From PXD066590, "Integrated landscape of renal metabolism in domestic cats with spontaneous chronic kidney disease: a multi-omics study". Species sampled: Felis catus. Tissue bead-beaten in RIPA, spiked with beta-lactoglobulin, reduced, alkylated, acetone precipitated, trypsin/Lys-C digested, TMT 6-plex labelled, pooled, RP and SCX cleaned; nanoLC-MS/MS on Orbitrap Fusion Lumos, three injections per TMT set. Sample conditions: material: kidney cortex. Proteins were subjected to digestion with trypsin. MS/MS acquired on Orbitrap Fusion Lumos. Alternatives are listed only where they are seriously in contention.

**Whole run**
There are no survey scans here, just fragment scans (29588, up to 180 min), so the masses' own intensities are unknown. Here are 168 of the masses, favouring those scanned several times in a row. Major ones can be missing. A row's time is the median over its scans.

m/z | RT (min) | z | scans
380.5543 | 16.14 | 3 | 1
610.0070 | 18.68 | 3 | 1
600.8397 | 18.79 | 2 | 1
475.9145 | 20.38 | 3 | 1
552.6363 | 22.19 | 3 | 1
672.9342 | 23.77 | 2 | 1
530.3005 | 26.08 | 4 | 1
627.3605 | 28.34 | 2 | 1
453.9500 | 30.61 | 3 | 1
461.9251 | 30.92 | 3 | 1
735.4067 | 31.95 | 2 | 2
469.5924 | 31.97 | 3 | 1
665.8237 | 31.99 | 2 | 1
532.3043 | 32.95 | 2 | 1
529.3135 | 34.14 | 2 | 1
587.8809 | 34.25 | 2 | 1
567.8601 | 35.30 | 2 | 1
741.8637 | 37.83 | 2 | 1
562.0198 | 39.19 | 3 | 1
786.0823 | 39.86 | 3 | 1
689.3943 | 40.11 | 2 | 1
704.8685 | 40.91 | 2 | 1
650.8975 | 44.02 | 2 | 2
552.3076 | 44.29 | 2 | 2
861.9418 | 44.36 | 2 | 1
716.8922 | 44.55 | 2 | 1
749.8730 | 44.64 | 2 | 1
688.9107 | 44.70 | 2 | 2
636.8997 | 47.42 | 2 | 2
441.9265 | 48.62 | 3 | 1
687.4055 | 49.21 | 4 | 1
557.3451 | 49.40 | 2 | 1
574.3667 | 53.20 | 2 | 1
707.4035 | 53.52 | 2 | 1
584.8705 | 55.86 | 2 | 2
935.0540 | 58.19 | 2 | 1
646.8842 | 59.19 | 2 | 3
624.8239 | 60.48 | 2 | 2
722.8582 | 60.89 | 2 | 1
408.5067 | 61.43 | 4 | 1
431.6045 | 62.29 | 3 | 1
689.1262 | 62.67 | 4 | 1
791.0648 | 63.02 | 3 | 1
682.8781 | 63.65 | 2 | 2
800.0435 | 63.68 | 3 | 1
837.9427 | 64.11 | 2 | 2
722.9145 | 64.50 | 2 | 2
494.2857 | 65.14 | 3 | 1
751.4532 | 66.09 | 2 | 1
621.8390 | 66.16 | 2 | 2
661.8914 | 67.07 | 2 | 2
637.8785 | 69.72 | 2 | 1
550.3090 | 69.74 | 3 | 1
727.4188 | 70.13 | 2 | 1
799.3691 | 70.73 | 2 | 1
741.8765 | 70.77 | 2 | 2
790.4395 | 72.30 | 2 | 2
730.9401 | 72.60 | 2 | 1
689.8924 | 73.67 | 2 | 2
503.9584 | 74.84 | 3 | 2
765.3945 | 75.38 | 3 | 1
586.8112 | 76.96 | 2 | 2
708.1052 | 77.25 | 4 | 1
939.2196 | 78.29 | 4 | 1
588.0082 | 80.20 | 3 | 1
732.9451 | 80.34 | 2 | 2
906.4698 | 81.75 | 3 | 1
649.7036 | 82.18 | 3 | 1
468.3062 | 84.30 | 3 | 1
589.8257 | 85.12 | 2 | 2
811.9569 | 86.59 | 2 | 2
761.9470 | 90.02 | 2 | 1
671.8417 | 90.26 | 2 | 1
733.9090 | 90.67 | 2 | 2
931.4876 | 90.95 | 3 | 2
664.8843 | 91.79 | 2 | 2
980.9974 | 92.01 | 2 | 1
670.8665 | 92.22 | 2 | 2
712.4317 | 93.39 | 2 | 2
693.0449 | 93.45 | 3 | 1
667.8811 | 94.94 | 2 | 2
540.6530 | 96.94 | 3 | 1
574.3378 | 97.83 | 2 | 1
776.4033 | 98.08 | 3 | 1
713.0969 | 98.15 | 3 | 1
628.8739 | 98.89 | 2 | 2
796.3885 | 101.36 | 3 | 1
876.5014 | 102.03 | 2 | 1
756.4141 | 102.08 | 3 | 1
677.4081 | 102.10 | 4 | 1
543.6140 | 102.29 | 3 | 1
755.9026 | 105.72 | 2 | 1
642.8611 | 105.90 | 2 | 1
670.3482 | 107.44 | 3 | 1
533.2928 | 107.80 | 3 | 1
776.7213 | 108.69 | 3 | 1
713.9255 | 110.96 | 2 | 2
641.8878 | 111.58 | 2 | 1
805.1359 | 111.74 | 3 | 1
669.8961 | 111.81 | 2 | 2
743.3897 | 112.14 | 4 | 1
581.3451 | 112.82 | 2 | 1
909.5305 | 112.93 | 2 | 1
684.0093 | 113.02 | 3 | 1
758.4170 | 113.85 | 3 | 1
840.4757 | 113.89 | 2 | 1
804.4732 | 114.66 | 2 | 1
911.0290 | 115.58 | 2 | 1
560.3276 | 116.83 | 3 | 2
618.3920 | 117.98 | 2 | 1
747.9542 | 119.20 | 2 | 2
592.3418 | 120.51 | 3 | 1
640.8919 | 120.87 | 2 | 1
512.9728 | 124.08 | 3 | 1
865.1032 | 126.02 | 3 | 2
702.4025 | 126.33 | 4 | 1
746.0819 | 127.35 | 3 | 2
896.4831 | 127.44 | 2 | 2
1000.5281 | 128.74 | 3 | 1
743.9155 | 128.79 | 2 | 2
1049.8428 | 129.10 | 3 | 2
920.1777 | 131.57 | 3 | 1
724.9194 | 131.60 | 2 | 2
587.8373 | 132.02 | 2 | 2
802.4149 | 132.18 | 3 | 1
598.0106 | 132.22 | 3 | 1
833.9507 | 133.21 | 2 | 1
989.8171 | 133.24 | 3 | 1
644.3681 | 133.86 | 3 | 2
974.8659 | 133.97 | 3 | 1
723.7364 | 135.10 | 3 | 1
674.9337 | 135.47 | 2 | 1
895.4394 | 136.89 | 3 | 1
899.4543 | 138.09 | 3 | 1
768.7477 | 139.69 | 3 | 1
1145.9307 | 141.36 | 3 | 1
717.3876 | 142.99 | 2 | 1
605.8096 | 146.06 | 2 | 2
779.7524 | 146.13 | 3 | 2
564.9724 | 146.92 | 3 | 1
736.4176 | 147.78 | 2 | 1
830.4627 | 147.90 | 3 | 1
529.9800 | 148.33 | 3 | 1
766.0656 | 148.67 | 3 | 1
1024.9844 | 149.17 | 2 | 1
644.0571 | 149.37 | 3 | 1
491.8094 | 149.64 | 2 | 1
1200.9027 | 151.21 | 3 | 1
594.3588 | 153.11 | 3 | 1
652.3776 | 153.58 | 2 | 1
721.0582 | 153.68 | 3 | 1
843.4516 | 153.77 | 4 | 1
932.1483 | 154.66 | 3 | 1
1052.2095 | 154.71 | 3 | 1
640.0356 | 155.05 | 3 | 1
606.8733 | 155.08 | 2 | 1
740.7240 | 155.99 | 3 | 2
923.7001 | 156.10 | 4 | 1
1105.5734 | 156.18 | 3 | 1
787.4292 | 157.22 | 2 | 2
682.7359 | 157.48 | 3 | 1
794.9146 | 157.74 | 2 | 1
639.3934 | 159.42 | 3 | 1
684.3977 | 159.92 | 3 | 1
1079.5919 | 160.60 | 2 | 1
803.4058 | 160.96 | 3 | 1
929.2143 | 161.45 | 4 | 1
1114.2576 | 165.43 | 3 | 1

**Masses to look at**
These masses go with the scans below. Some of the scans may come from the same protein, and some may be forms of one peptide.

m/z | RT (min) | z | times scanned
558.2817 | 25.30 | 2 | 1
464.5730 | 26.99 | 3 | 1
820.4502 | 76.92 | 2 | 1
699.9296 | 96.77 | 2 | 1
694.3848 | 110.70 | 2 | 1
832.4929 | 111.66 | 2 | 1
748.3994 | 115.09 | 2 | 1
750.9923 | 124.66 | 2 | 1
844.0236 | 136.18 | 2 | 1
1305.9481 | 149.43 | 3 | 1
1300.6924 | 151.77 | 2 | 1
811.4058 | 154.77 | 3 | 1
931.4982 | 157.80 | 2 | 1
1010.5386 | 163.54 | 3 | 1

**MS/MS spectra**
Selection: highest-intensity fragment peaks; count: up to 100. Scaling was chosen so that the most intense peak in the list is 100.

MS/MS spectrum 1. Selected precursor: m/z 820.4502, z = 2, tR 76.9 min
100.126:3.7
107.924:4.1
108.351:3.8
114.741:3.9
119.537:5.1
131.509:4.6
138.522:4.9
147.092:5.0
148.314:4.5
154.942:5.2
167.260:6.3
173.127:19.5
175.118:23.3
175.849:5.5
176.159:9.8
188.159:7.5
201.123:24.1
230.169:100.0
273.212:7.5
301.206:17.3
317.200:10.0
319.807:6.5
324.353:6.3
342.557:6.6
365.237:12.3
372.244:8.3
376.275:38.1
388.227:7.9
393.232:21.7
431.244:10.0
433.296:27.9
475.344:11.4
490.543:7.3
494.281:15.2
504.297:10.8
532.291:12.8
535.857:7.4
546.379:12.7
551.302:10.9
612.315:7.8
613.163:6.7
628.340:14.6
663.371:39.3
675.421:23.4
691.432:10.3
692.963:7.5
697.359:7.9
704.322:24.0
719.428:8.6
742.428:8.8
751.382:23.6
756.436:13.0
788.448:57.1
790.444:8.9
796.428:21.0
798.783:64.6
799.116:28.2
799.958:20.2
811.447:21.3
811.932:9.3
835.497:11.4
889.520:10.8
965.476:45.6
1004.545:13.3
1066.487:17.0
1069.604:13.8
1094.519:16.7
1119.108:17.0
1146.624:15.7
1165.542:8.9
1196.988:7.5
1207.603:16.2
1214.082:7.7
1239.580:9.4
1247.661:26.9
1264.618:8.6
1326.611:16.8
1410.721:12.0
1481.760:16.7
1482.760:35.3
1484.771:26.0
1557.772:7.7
ID: (tmt)-YTGAEVDELGK(tmt)
Confidence in the match: 0.99
Source protein: Phosphatidylethanolamine-binding protein 1 (PEBP1, A0ABI7Z938)
Fragment ions:
230.169,whole tag
365.237,a1
376.275,y1
393.232,b1
433.296,y2
494.281,b2
546.379,y3
551.302,b3
675.421,y4
751.382,b5
790.444,y5
811.447,precursor-H2O 2+
811.932,precursor-NH3 2+
889.520,y6
965.476,b7
1094.519,b8
1146.624,y9
1207.603,b9
1247.661,y10
1264.618,b10

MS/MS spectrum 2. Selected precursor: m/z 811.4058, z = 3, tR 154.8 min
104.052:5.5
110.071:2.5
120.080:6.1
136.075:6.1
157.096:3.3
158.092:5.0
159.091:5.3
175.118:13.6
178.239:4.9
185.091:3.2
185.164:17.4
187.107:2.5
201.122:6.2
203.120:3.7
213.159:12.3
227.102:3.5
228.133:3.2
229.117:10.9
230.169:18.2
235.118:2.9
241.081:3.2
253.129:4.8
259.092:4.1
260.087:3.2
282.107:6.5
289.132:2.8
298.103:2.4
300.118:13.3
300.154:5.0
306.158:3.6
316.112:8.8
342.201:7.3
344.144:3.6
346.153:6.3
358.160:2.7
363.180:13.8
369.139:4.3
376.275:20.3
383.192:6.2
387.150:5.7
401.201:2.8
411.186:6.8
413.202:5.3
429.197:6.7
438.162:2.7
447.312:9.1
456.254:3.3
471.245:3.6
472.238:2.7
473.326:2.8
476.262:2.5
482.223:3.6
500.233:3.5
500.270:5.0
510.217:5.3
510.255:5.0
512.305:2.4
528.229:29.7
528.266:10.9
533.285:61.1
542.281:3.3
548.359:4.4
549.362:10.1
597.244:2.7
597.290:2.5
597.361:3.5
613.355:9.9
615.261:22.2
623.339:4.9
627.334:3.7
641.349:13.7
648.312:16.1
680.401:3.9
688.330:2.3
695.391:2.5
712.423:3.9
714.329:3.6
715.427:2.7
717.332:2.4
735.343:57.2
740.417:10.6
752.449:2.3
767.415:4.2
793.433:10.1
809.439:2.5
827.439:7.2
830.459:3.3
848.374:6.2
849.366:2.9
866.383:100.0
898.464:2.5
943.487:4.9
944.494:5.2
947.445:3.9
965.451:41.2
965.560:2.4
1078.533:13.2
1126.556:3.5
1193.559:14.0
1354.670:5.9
ID: LVEEGIVSPSDLDLVMSDGLGMR
Confidence in the match: 0.99
Source protein: L-gulonate 3-dehydrogenase (CRYL1, A0ABI7YSW0)
Fragment ions:
104.052,imm(M)
157.096,int(SP-CO)
158.092,y1-NH3
175.118,y1
185.091,int(SP)
185.164,a2
187.107,int(VS)
201.122,int(VE-CO)
213.159,b2
228.133,int(GLG)
229.117,int(VE)
241.081,int(EE-H2O)
259.092,int(EE)
260.087,int(SDG)
282.107,int(PSD-H2O)
289.132,y2-NH3
298.103,int(EEG-H2O)
300.118,int(PSD)
300.154,int(EGI)
306.158,y2
316.112,int(EEG)
342.201,b3
344.144,int(DLD)
346.153,y3-NH3
358.160,int(VEE)
363.180,y3
387.150,int(SPSD)
413.202,int(PSDL)
429.197,int(EEGI)
471.245,b4
476.262,y4
500.270,a5
510.255,b5-H2O
528.229,int(PSDLD)
528.266,b5
533.285,y5
597.290,y11 2+
613.355,a6
623.339,b6-H2O
641.349,b6
648.312,y6
712.423,a7
717.332,y7-H2O
735.343,y7
740.417,b7
809.439,b8-H2O
848.374,y8-H2O
866.383,y8
947.445,y9-H2O
965.451,y9
1078.533,y10
1126.556,b11
1193.559,y11
1354.670,b13

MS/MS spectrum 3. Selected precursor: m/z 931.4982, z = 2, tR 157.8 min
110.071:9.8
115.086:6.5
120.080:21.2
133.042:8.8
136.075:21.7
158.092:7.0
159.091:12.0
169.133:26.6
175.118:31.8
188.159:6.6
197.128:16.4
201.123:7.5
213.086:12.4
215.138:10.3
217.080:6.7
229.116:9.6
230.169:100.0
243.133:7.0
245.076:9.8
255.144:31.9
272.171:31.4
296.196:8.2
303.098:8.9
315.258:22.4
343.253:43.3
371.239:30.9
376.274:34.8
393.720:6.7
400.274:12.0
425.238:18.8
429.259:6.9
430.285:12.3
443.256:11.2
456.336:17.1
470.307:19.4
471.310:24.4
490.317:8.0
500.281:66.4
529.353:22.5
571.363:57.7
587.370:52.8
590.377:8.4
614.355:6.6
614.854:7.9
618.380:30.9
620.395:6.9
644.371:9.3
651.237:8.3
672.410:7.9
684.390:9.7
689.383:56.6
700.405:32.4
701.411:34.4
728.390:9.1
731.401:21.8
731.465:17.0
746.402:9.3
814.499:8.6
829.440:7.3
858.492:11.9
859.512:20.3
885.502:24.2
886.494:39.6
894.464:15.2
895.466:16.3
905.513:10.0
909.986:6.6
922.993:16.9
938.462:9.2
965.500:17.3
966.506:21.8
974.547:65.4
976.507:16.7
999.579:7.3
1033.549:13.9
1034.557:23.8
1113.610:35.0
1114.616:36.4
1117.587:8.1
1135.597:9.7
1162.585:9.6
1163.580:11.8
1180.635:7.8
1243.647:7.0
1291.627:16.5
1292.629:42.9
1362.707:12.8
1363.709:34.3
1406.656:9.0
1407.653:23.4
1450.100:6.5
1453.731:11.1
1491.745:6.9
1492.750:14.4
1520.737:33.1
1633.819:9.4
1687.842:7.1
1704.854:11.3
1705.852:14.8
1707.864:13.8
ID: (tmt)-LLDEWFTLDEVPR
Confidence in the match: 0.99
Source protein: Extended synaptotagmin 2 (ESYT2, A0ABI7VRF6)
Fragment ions:
120.080,imm(F)
158.092,y1-NH3
159.091,imm(W)
175.118,y1
230.169,whole tag
255.144,y2-NH3
272.171,y2
315.258,a1
343.253,b1
371.239,y3
456.336,b2
500.281,y4
571.363,b3
672.410,a4
700.405,b4
728.390,y6
829.440,y7
976.507,y8
1033.549,b6
1162.585,y9
1163.580,y9 isotope
1291.627,y10
1362.707,b9
1406.656,y11
1491.745,b10
Further peaks fit a co-eluting peptide: (tmt)-TVVC(cam)PVIDIISADTLAYSSSPVVR [z=3] - b2 430.285, y4 470.307, b3 529.353, y6 644.371, b4 689.383, y7 731.401, b6 885.502, y8 894.464, y9 965.500, b8 1113.610

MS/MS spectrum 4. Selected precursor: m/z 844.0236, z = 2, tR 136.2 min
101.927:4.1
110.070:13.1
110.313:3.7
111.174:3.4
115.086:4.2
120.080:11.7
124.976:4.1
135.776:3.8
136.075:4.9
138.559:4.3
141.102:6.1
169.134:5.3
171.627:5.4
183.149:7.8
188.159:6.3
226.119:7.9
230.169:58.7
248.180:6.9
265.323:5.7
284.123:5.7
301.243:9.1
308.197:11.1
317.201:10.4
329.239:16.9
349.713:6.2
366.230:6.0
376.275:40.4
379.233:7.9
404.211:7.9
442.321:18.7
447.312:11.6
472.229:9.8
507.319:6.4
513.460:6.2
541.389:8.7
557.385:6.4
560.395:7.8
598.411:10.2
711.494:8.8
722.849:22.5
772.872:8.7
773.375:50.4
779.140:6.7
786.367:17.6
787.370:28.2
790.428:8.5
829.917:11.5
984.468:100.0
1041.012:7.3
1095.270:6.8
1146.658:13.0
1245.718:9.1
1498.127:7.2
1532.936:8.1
ID: (tmt)-VLVGLASEELAK(tmt)
Confidence in the match: 0.99
Source protein: Extended synaptotagmin 2 (ESYT2, A0ABI7VRF6)
Fragment ions:
230.169,whole tag
301.243,a1
329.239,b1
376.275,y1
442.321,b2
447.312,y2
541.389,b3
560.395,y3
598.411,b4
711.494,b5
1146.658,y9
1245.718,y10

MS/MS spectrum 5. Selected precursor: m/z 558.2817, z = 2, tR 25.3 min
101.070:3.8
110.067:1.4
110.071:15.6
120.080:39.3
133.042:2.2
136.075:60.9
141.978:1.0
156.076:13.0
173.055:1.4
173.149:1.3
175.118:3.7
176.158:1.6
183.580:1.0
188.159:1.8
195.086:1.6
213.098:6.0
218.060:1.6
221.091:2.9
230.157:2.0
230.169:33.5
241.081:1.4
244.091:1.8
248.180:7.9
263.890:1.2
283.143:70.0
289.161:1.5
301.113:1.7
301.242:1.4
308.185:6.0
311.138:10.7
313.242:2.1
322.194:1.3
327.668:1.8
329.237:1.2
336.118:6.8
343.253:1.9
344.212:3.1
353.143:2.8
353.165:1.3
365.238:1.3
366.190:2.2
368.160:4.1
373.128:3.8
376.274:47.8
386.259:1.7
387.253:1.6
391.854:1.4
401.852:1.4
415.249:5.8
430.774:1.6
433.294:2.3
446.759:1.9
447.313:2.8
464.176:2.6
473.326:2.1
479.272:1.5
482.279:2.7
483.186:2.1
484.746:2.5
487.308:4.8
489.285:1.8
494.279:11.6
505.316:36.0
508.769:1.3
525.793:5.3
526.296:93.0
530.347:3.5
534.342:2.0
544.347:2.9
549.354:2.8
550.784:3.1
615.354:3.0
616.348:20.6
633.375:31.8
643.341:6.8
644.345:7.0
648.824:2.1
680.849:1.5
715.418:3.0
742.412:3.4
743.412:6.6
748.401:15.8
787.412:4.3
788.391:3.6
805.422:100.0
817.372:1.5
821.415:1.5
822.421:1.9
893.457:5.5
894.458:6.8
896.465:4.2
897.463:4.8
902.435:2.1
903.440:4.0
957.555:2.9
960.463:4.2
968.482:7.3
ID: FYGDQEK(tmt)
Confidence in the match: 0.99
Source protein: Calreticulin (CALR, A0ABI8ARZ6)
Fragment ions:
101.070,imm(Q)
120.080,imm(F)
136.075,imm(Y)
173.055,int(GD)
221.091,int(YG)
230.169,whole tag
244.091,int(DQ)
283.143,a2
301.113,int(GDQ)
311.138,b2
336.118,int(YGD)
366.190,y4-NH3 2+
368.160,b3
376.274,y1
464.176,int(YGDQ)
483.186,b4
484.746,y6 2+
487.308,y2-H2O
505.316,y2
616.348,y3-NH3
633.375,y3
748.401,y4
787.412,y5-H2O
788.391,y5-NH3
805.422,y5
968.482,y6

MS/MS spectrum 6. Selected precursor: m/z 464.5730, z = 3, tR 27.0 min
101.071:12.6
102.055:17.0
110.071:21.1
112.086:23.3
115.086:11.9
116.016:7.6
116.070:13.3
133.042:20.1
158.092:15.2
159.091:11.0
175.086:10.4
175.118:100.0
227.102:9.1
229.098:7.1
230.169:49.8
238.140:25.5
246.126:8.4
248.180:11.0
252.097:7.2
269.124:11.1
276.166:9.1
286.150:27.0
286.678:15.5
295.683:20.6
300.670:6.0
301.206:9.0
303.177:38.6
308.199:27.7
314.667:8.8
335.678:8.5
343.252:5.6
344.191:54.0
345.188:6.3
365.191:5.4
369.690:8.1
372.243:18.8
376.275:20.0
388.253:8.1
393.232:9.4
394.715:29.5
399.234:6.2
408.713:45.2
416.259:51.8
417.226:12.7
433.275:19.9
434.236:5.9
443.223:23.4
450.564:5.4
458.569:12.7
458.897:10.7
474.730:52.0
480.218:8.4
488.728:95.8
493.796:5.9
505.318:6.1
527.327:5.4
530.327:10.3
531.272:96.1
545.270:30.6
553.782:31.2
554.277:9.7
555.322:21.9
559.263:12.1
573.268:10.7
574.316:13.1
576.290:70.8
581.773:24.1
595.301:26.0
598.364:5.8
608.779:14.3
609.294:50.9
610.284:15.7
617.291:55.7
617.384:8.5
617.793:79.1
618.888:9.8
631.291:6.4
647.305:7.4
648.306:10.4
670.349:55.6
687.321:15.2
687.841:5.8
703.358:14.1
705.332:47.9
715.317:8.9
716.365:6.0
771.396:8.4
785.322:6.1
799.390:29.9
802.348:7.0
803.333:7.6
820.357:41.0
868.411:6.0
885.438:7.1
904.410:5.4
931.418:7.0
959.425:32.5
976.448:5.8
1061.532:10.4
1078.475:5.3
ID: (tmt)-WRDEC(cam)LQR
Confidence in the match: 0.99
Source protein: L-gulonate 3-dehydrogenase (CRYL1, A0ABI7YSW0)
Fragment ions:
101.071,imm(Q)
102.055,imm(E)
112.086,imm(R-NH3)
133.042,imm(C(cam))
158.092,y1-NH3
159.091,imm(W)
175.118,y1
230.169,whole tag
286.150,y2-NH3
286.678,b2 2+
303.177,y2
335.678,b3-NH3 2+
344.191,b3 2+
388.253,a1
399.234,y3-NH3
408.713,b4 2+
416.259,y3
458.569,precursor-H2O 3+
458.897,precursor-NH3 3+
480.218,b5-NH3 2+
488.728,b5 2+
545.270,b6 2+
555.322,b2-NH3
559.263,y4-NH3
576.290,y4
609.294,b7 2+
670.349,b3-NH3
687.321,y5-H2O
705.332,y5
799.390,b4-NH3
802.348,y6-H2O
803.333,y6-NH3
820.357,y6
959.425,b5-NH3
976.448,b5

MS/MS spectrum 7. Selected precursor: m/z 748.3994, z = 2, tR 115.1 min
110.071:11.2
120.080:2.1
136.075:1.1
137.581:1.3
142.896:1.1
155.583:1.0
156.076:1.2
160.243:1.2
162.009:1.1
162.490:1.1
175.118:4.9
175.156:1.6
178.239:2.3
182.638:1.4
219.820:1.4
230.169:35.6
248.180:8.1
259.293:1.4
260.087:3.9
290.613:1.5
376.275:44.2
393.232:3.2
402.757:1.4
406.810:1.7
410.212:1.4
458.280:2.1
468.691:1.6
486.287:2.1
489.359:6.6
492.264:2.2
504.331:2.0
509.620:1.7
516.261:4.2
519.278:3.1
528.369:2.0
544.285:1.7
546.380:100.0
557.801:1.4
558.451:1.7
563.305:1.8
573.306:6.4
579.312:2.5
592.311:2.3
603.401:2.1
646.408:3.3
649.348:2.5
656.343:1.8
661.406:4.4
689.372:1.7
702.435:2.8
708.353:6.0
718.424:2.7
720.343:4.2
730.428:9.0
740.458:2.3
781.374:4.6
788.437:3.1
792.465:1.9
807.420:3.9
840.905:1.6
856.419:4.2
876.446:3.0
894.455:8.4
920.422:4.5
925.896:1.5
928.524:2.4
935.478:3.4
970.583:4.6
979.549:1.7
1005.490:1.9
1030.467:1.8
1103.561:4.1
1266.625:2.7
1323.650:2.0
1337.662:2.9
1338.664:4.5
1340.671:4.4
ID: (tmt)-YWEVQPAAFR
Confidence in the match: 0.90
Source protein: Asporin (ASPN, A0ABI7X2L0)
Fragment ions:
120.080,imm(F)
136.075,imm(Y)
175.118,y1
230.169,whole tag
393.232,b1
544.285,y5-NH3
579.312,b2
689.372,y6
708.353,b3
788.437,y7
807.420,b4
935.478,b5
1103.561,b7

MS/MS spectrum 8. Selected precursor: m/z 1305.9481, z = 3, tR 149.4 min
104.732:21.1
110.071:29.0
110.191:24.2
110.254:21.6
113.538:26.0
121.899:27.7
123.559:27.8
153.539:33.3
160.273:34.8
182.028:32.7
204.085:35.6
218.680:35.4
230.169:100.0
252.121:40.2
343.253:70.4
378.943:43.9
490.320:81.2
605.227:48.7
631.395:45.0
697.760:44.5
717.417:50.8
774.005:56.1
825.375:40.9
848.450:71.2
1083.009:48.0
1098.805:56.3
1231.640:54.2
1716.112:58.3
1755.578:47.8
ID: (tmt)-LFPEGLDQTDMHGDSEYNIM(ox)FGPDIC(cam)GPGTK(tmt)
Confidence in the match: 0.30
Could also be: (tmt)-LFPEGLDQTDM(ox)HGDSEYNIMFGPDIC(cam)GPGTK(tmt) (0.30)
Source protein: Calreticulin (CALR, A0ABI8ARZ6), if the peptide is right
Fragment ions under the best match:
110.071,imm(H)
230.169,whole tag
343.253,b1
490.320,b2
631.395,y4
848.450,y6

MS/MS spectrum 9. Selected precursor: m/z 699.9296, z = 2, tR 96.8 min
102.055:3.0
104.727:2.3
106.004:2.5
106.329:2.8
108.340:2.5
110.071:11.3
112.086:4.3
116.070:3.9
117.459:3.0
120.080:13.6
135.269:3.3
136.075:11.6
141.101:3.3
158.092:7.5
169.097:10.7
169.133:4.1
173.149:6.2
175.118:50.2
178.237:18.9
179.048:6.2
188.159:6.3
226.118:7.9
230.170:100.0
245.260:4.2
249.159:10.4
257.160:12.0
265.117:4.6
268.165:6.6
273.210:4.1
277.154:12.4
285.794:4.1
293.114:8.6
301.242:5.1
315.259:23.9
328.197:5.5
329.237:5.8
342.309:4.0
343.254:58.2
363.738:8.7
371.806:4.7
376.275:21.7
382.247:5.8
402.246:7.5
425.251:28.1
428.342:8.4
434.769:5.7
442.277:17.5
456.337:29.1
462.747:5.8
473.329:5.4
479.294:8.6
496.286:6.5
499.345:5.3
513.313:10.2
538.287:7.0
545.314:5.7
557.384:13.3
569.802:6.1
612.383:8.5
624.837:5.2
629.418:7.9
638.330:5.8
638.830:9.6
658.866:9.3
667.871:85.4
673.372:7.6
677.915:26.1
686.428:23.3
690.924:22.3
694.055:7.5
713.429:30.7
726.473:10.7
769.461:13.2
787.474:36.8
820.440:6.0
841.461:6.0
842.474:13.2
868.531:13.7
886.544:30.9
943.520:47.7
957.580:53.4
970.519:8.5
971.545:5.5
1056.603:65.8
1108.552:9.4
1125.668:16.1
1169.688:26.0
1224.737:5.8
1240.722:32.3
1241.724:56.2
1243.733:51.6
ID: (tmt)-LLTETVAPAVR
Confidence in the match: 0.99
Source protein: Extended synaptotagmin 1 (ESYT1, A0ABI7ZPF6)
Fragment ions:
102.055,imm(E)
112.086,imm(R-NH3)
141.101,int(AP-CO)
158.092,y1-NH3
169.097,int(AP)
175.118,y1
230.170,whole tag
257.160,y5 2+
268.165,int(VAP)
315.259,a1
328.197,y3-NH3
343.254,b1
425.251,y4-NH3
428.342,a2
442.277,y4
456.337,b2
496.286,y5-NH3
513.313,y5
557.384,b3
612.383,y6
686.428,b4
690.924,precursor-H2O 2+
713.429,y7
769.461,b5-H2O
787.474,b5
842.474,y8
868.531,b6-H2O
886.544,b6
943.520,y9
957.580,b7
1056.603,y10
1125.668,b9
1224.737,b10

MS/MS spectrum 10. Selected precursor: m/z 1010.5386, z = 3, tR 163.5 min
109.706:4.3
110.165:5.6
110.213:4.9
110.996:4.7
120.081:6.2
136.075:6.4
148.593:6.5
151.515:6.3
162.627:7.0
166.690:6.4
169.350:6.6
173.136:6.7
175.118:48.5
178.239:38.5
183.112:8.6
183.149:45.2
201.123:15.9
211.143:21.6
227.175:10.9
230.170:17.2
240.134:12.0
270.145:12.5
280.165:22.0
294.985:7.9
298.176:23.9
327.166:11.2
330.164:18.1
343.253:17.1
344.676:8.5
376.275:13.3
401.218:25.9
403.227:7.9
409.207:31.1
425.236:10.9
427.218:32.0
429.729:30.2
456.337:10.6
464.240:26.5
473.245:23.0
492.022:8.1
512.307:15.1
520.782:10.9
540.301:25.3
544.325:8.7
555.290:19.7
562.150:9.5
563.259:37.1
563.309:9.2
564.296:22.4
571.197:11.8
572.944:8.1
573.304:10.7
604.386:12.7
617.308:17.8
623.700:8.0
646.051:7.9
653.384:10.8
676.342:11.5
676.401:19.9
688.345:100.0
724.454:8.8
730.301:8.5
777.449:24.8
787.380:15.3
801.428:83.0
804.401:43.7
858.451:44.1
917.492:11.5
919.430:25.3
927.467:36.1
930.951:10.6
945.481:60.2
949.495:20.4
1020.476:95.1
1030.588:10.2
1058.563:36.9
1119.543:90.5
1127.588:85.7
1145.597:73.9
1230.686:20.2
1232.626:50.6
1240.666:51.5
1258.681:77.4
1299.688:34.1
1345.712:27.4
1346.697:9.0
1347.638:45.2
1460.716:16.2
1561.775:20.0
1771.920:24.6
ID: (tmt)-GEGSGALGSLSLPLSELLVTDQLC(cam)LDR
Confidence in the match: 0.99
Source protein: Extended synaptotagmin 1 (ESYT1, A0ABI7ZPF6)
Fragment ions:
175.118,y1
183.112,int(SL-H2O)
183.149,int(LP-CO)
201.123,int(SL)
211.143,int(LP)
227.175,int(LL)
230.170,whole tag
280.165,int(SLP-H2O)
298.176,int(SLP)
330.164,y5-NH3 2+
403.227,y3
427.218,int(PLSE)
540.301,int(PLSEL)
563.259,y4
617.308,b5
653.384,int(PLSELL)
676.342,y5
688.345,b6
787.380,y6-NH3
801.428,b7
804.401,y6
858.451,b8
917.492,a9
919.430,y7
927.467,b9-H2O
945.481,b9
1020.476,y8
1058.563,b10
1119.543,y9
1127.588,b11-H2O
1145.597,b11
1230.686,a12
1232.626,y10
1240.666,b12-H2O
1258.681,b12
1345.712,y11
1561.775,y13
1771.920,y15

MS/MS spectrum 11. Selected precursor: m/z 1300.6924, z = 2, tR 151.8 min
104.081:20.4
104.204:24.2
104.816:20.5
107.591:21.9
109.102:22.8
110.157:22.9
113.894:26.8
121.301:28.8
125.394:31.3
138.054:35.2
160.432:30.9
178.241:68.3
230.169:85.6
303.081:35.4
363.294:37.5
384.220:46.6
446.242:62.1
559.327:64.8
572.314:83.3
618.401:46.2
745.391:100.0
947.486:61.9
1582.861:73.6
ID: (tmt)-ESLADTTAPSLINIMIEPQATR
Confidence in the match: 0.90
Source protein: 2-hydroxyacyl-CoA lyase (HACL1, A0ABI7ZXF7)
Fragment ions:
230.169,whole tag
446.242,b2
559.327,b3
572.314,y5
745.391,b5
947.486,b7
1582.861,y14

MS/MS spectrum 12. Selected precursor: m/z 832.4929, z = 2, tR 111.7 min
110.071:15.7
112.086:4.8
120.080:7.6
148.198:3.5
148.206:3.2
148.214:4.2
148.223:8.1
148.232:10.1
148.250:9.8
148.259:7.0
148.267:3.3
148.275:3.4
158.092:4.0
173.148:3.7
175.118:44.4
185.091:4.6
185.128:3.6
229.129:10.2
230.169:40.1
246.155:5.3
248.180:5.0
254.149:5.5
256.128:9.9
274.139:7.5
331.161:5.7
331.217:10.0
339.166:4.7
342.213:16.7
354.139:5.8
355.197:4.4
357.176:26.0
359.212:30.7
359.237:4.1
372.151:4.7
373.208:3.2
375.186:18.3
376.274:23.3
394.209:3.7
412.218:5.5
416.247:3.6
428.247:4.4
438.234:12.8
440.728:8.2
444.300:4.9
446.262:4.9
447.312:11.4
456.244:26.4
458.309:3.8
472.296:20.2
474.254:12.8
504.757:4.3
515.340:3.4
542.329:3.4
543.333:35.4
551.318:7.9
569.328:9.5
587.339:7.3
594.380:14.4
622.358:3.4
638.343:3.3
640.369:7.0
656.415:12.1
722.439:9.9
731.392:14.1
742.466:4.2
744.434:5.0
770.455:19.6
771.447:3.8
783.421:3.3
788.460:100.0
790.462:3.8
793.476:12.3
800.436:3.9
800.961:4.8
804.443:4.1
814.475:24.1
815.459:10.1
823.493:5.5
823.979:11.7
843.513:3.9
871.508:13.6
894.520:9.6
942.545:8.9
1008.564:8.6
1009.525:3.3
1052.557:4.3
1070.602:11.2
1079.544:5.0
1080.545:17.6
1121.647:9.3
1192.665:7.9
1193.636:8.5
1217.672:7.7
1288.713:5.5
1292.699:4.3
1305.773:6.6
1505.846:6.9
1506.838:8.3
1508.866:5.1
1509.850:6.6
ID: (tmt)-ELALNTAQFAK(tmt)
Confidence in the match: 0.99
Source protein: Sorting nexin-1 (SNX1, A0ABI8A4Z1)
Fragment ions:
120.080,imm(F)
230.169,whole tag
331.217,a1
359.212,b1
376.274,y1
444.300,a2
447.312,y2
472.296,b2
515.340,a3
543.333,b3
594.380,y3
656.415,b4
722.439,y4
742.466,a5
770.455,b5
793.476,y5
823.493,precursor-H2O 2+
823.979,precursor-NH3 2+
843.513,a6
871.508,b6
894.520,y6
942.545,b7
1008.564,y7
1070.602,b8
1121.647,y8
1217.672,b9
1288.713,b10
1305.773,y10

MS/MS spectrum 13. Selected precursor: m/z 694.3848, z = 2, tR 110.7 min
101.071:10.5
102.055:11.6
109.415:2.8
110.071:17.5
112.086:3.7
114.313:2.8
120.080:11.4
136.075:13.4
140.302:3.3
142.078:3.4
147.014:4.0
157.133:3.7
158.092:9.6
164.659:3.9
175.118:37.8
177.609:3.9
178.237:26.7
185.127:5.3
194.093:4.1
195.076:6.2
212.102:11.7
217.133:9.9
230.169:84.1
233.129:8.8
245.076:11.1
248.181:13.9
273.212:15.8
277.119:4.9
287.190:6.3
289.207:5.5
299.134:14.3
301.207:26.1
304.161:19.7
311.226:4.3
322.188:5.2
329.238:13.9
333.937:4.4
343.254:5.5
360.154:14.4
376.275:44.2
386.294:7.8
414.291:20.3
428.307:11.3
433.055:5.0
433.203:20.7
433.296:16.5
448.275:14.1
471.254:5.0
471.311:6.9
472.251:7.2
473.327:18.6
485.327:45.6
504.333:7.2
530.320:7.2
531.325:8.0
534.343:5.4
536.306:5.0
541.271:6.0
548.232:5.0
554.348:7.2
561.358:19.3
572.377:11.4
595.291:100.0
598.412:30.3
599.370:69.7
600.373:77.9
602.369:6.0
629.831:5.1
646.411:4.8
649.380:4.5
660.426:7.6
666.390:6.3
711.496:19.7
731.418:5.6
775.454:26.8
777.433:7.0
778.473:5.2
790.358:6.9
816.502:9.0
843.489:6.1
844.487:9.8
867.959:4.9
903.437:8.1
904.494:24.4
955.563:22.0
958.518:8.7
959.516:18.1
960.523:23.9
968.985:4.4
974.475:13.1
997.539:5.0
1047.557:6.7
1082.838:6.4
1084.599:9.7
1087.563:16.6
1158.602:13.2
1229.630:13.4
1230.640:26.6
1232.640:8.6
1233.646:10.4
ID: (tmt)-ALALLEDEER
Confidence in the match: 0.99
Source protein: Extended synaptotagmin 2 (ESYT2, A0ABI7VRF6)
Fragment ions:
102.055,imm(E)
112.086,imm(R-NH3)
158.092,y1-NH3
175.118,y1
230.169,whole tag
273.212,a1
301.207,b1
304.161,y2
386.294,a2
414.291,b2
433.203,y3
485.327,b3
548.232,y4
598.412,b4
711.496,b5
790.358,y6
903.437,y7
955.563,b7
974.475,y8
1084.599,b8
1087.563,y9

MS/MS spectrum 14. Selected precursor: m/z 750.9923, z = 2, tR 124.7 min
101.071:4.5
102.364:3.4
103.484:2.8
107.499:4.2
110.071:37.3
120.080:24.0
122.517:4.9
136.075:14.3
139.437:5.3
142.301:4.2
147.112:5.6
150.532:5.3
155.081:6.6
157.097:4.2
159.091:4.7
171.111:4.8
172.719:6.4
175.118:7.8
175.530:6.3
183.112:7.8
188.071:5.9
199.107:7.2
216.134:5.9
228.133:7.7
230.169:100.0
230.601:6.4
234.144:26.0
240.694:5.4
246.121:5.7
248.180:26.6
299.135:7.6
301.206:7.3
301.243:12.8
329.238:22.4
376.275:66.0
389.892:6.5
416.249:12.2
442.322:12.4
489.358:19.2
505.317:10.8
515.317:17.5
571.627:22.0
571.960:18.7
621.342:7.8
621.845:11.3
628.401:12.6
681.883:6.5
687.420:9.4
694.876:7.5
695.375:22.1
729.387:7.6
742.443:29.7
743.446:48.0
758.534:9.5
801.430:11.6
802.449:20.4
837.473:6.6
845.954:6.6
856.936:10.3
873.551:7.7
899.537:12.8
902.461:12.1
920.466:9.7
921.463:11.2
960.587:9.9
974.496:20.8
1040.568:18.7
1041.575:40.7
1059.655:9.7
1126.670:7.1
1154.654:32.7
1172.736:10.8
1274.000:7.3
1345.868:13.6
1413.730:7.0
ID: (tmt)-VLVSDGVILK(tmt)
Confidence in the match: 0.99
Source protein: Low affinity immunoglobulin gamma Fc region receptor III-A (FCGR3A, Q9N2I5)
Fragment ions:
230.169,whole tag
301.243,a1
329.238,b1
376.275,y1
442.322,b2
489.358,y2
743.446,b5
758.534,y5
873.551,y6
899.537,b7
960.587,y7
1059.655,y8
1172.736,y9

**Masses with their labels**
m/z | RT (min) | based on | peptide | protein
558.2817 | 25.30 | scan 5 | FYGDQEK(tmt) | CALR
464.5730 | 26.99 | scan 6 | (tmt)-WRDEC(cam)LQR | CRYL1
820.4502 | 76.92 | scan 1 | (tmt)-YTGAEVDELGK(tmt) | PEBP1
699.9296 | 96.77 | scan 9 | (tmt)-LLTETVAPAVR | ESYT1
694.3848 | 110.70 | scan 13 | (tmt)-ALALLEDEER | ESYT2
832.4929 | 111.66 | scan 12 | (tmt)-ELALNTAQFAK(tmt) | SNX1
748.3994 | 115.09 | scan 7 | (tmt)-YWEVQPAAFR | ASPN
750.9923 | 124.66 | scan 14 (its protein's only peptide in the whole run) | (tmt)-VLVSDGVILK(tmt) | FCGR3A (rests on one peptide)
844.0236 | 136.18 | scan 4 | (tmt)-VLVGLASEELAK(tmt) | ESYT2
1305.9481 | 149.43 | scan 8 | (tmt)-LFPEGLDQTDMHGDSEYNIM(ox)FGPDIC(cam)GPGTK(tmt) (only a guess) | CALR, if the peptide is right
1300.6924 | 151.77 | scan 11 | (tmt)-ESLADTTAPSLINIMIEPQATR | HACL1
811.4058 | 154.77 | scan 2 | LVEEGIVSPSDLDLVMSDGLGMR | CRYL1
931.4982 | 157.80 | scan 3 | (tmt)-LLDEWFTLDEVPR | ESYT2
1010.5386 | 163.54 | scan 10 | (tmt)-GEGSGALGSLSLPLSELLVTDQLC(cam)LDR | ESYT1

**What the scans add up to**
- Scans 2 and 6: 2 peptides of L-gulonate 3-dehydrogenase (CRYL1, A0ABI7YSW0). These scans cover residues 209-231 and 301-308 of its 319 residues.
- Scans 3, 4 and 13: 3 peptides of Extended synaptotagmin 2 (ESYT2, A0ABI7VRF6). These scans cover residues 81-90, 402-414 and 868-879 of its 898 residues.
- Scans 9 and 10: 2 peptides of Extended synaptotagmin 1 (ESYT1, A0ABI7ZPF6). These scans cover residues 160-170 and 807-833 of its 1044 residues.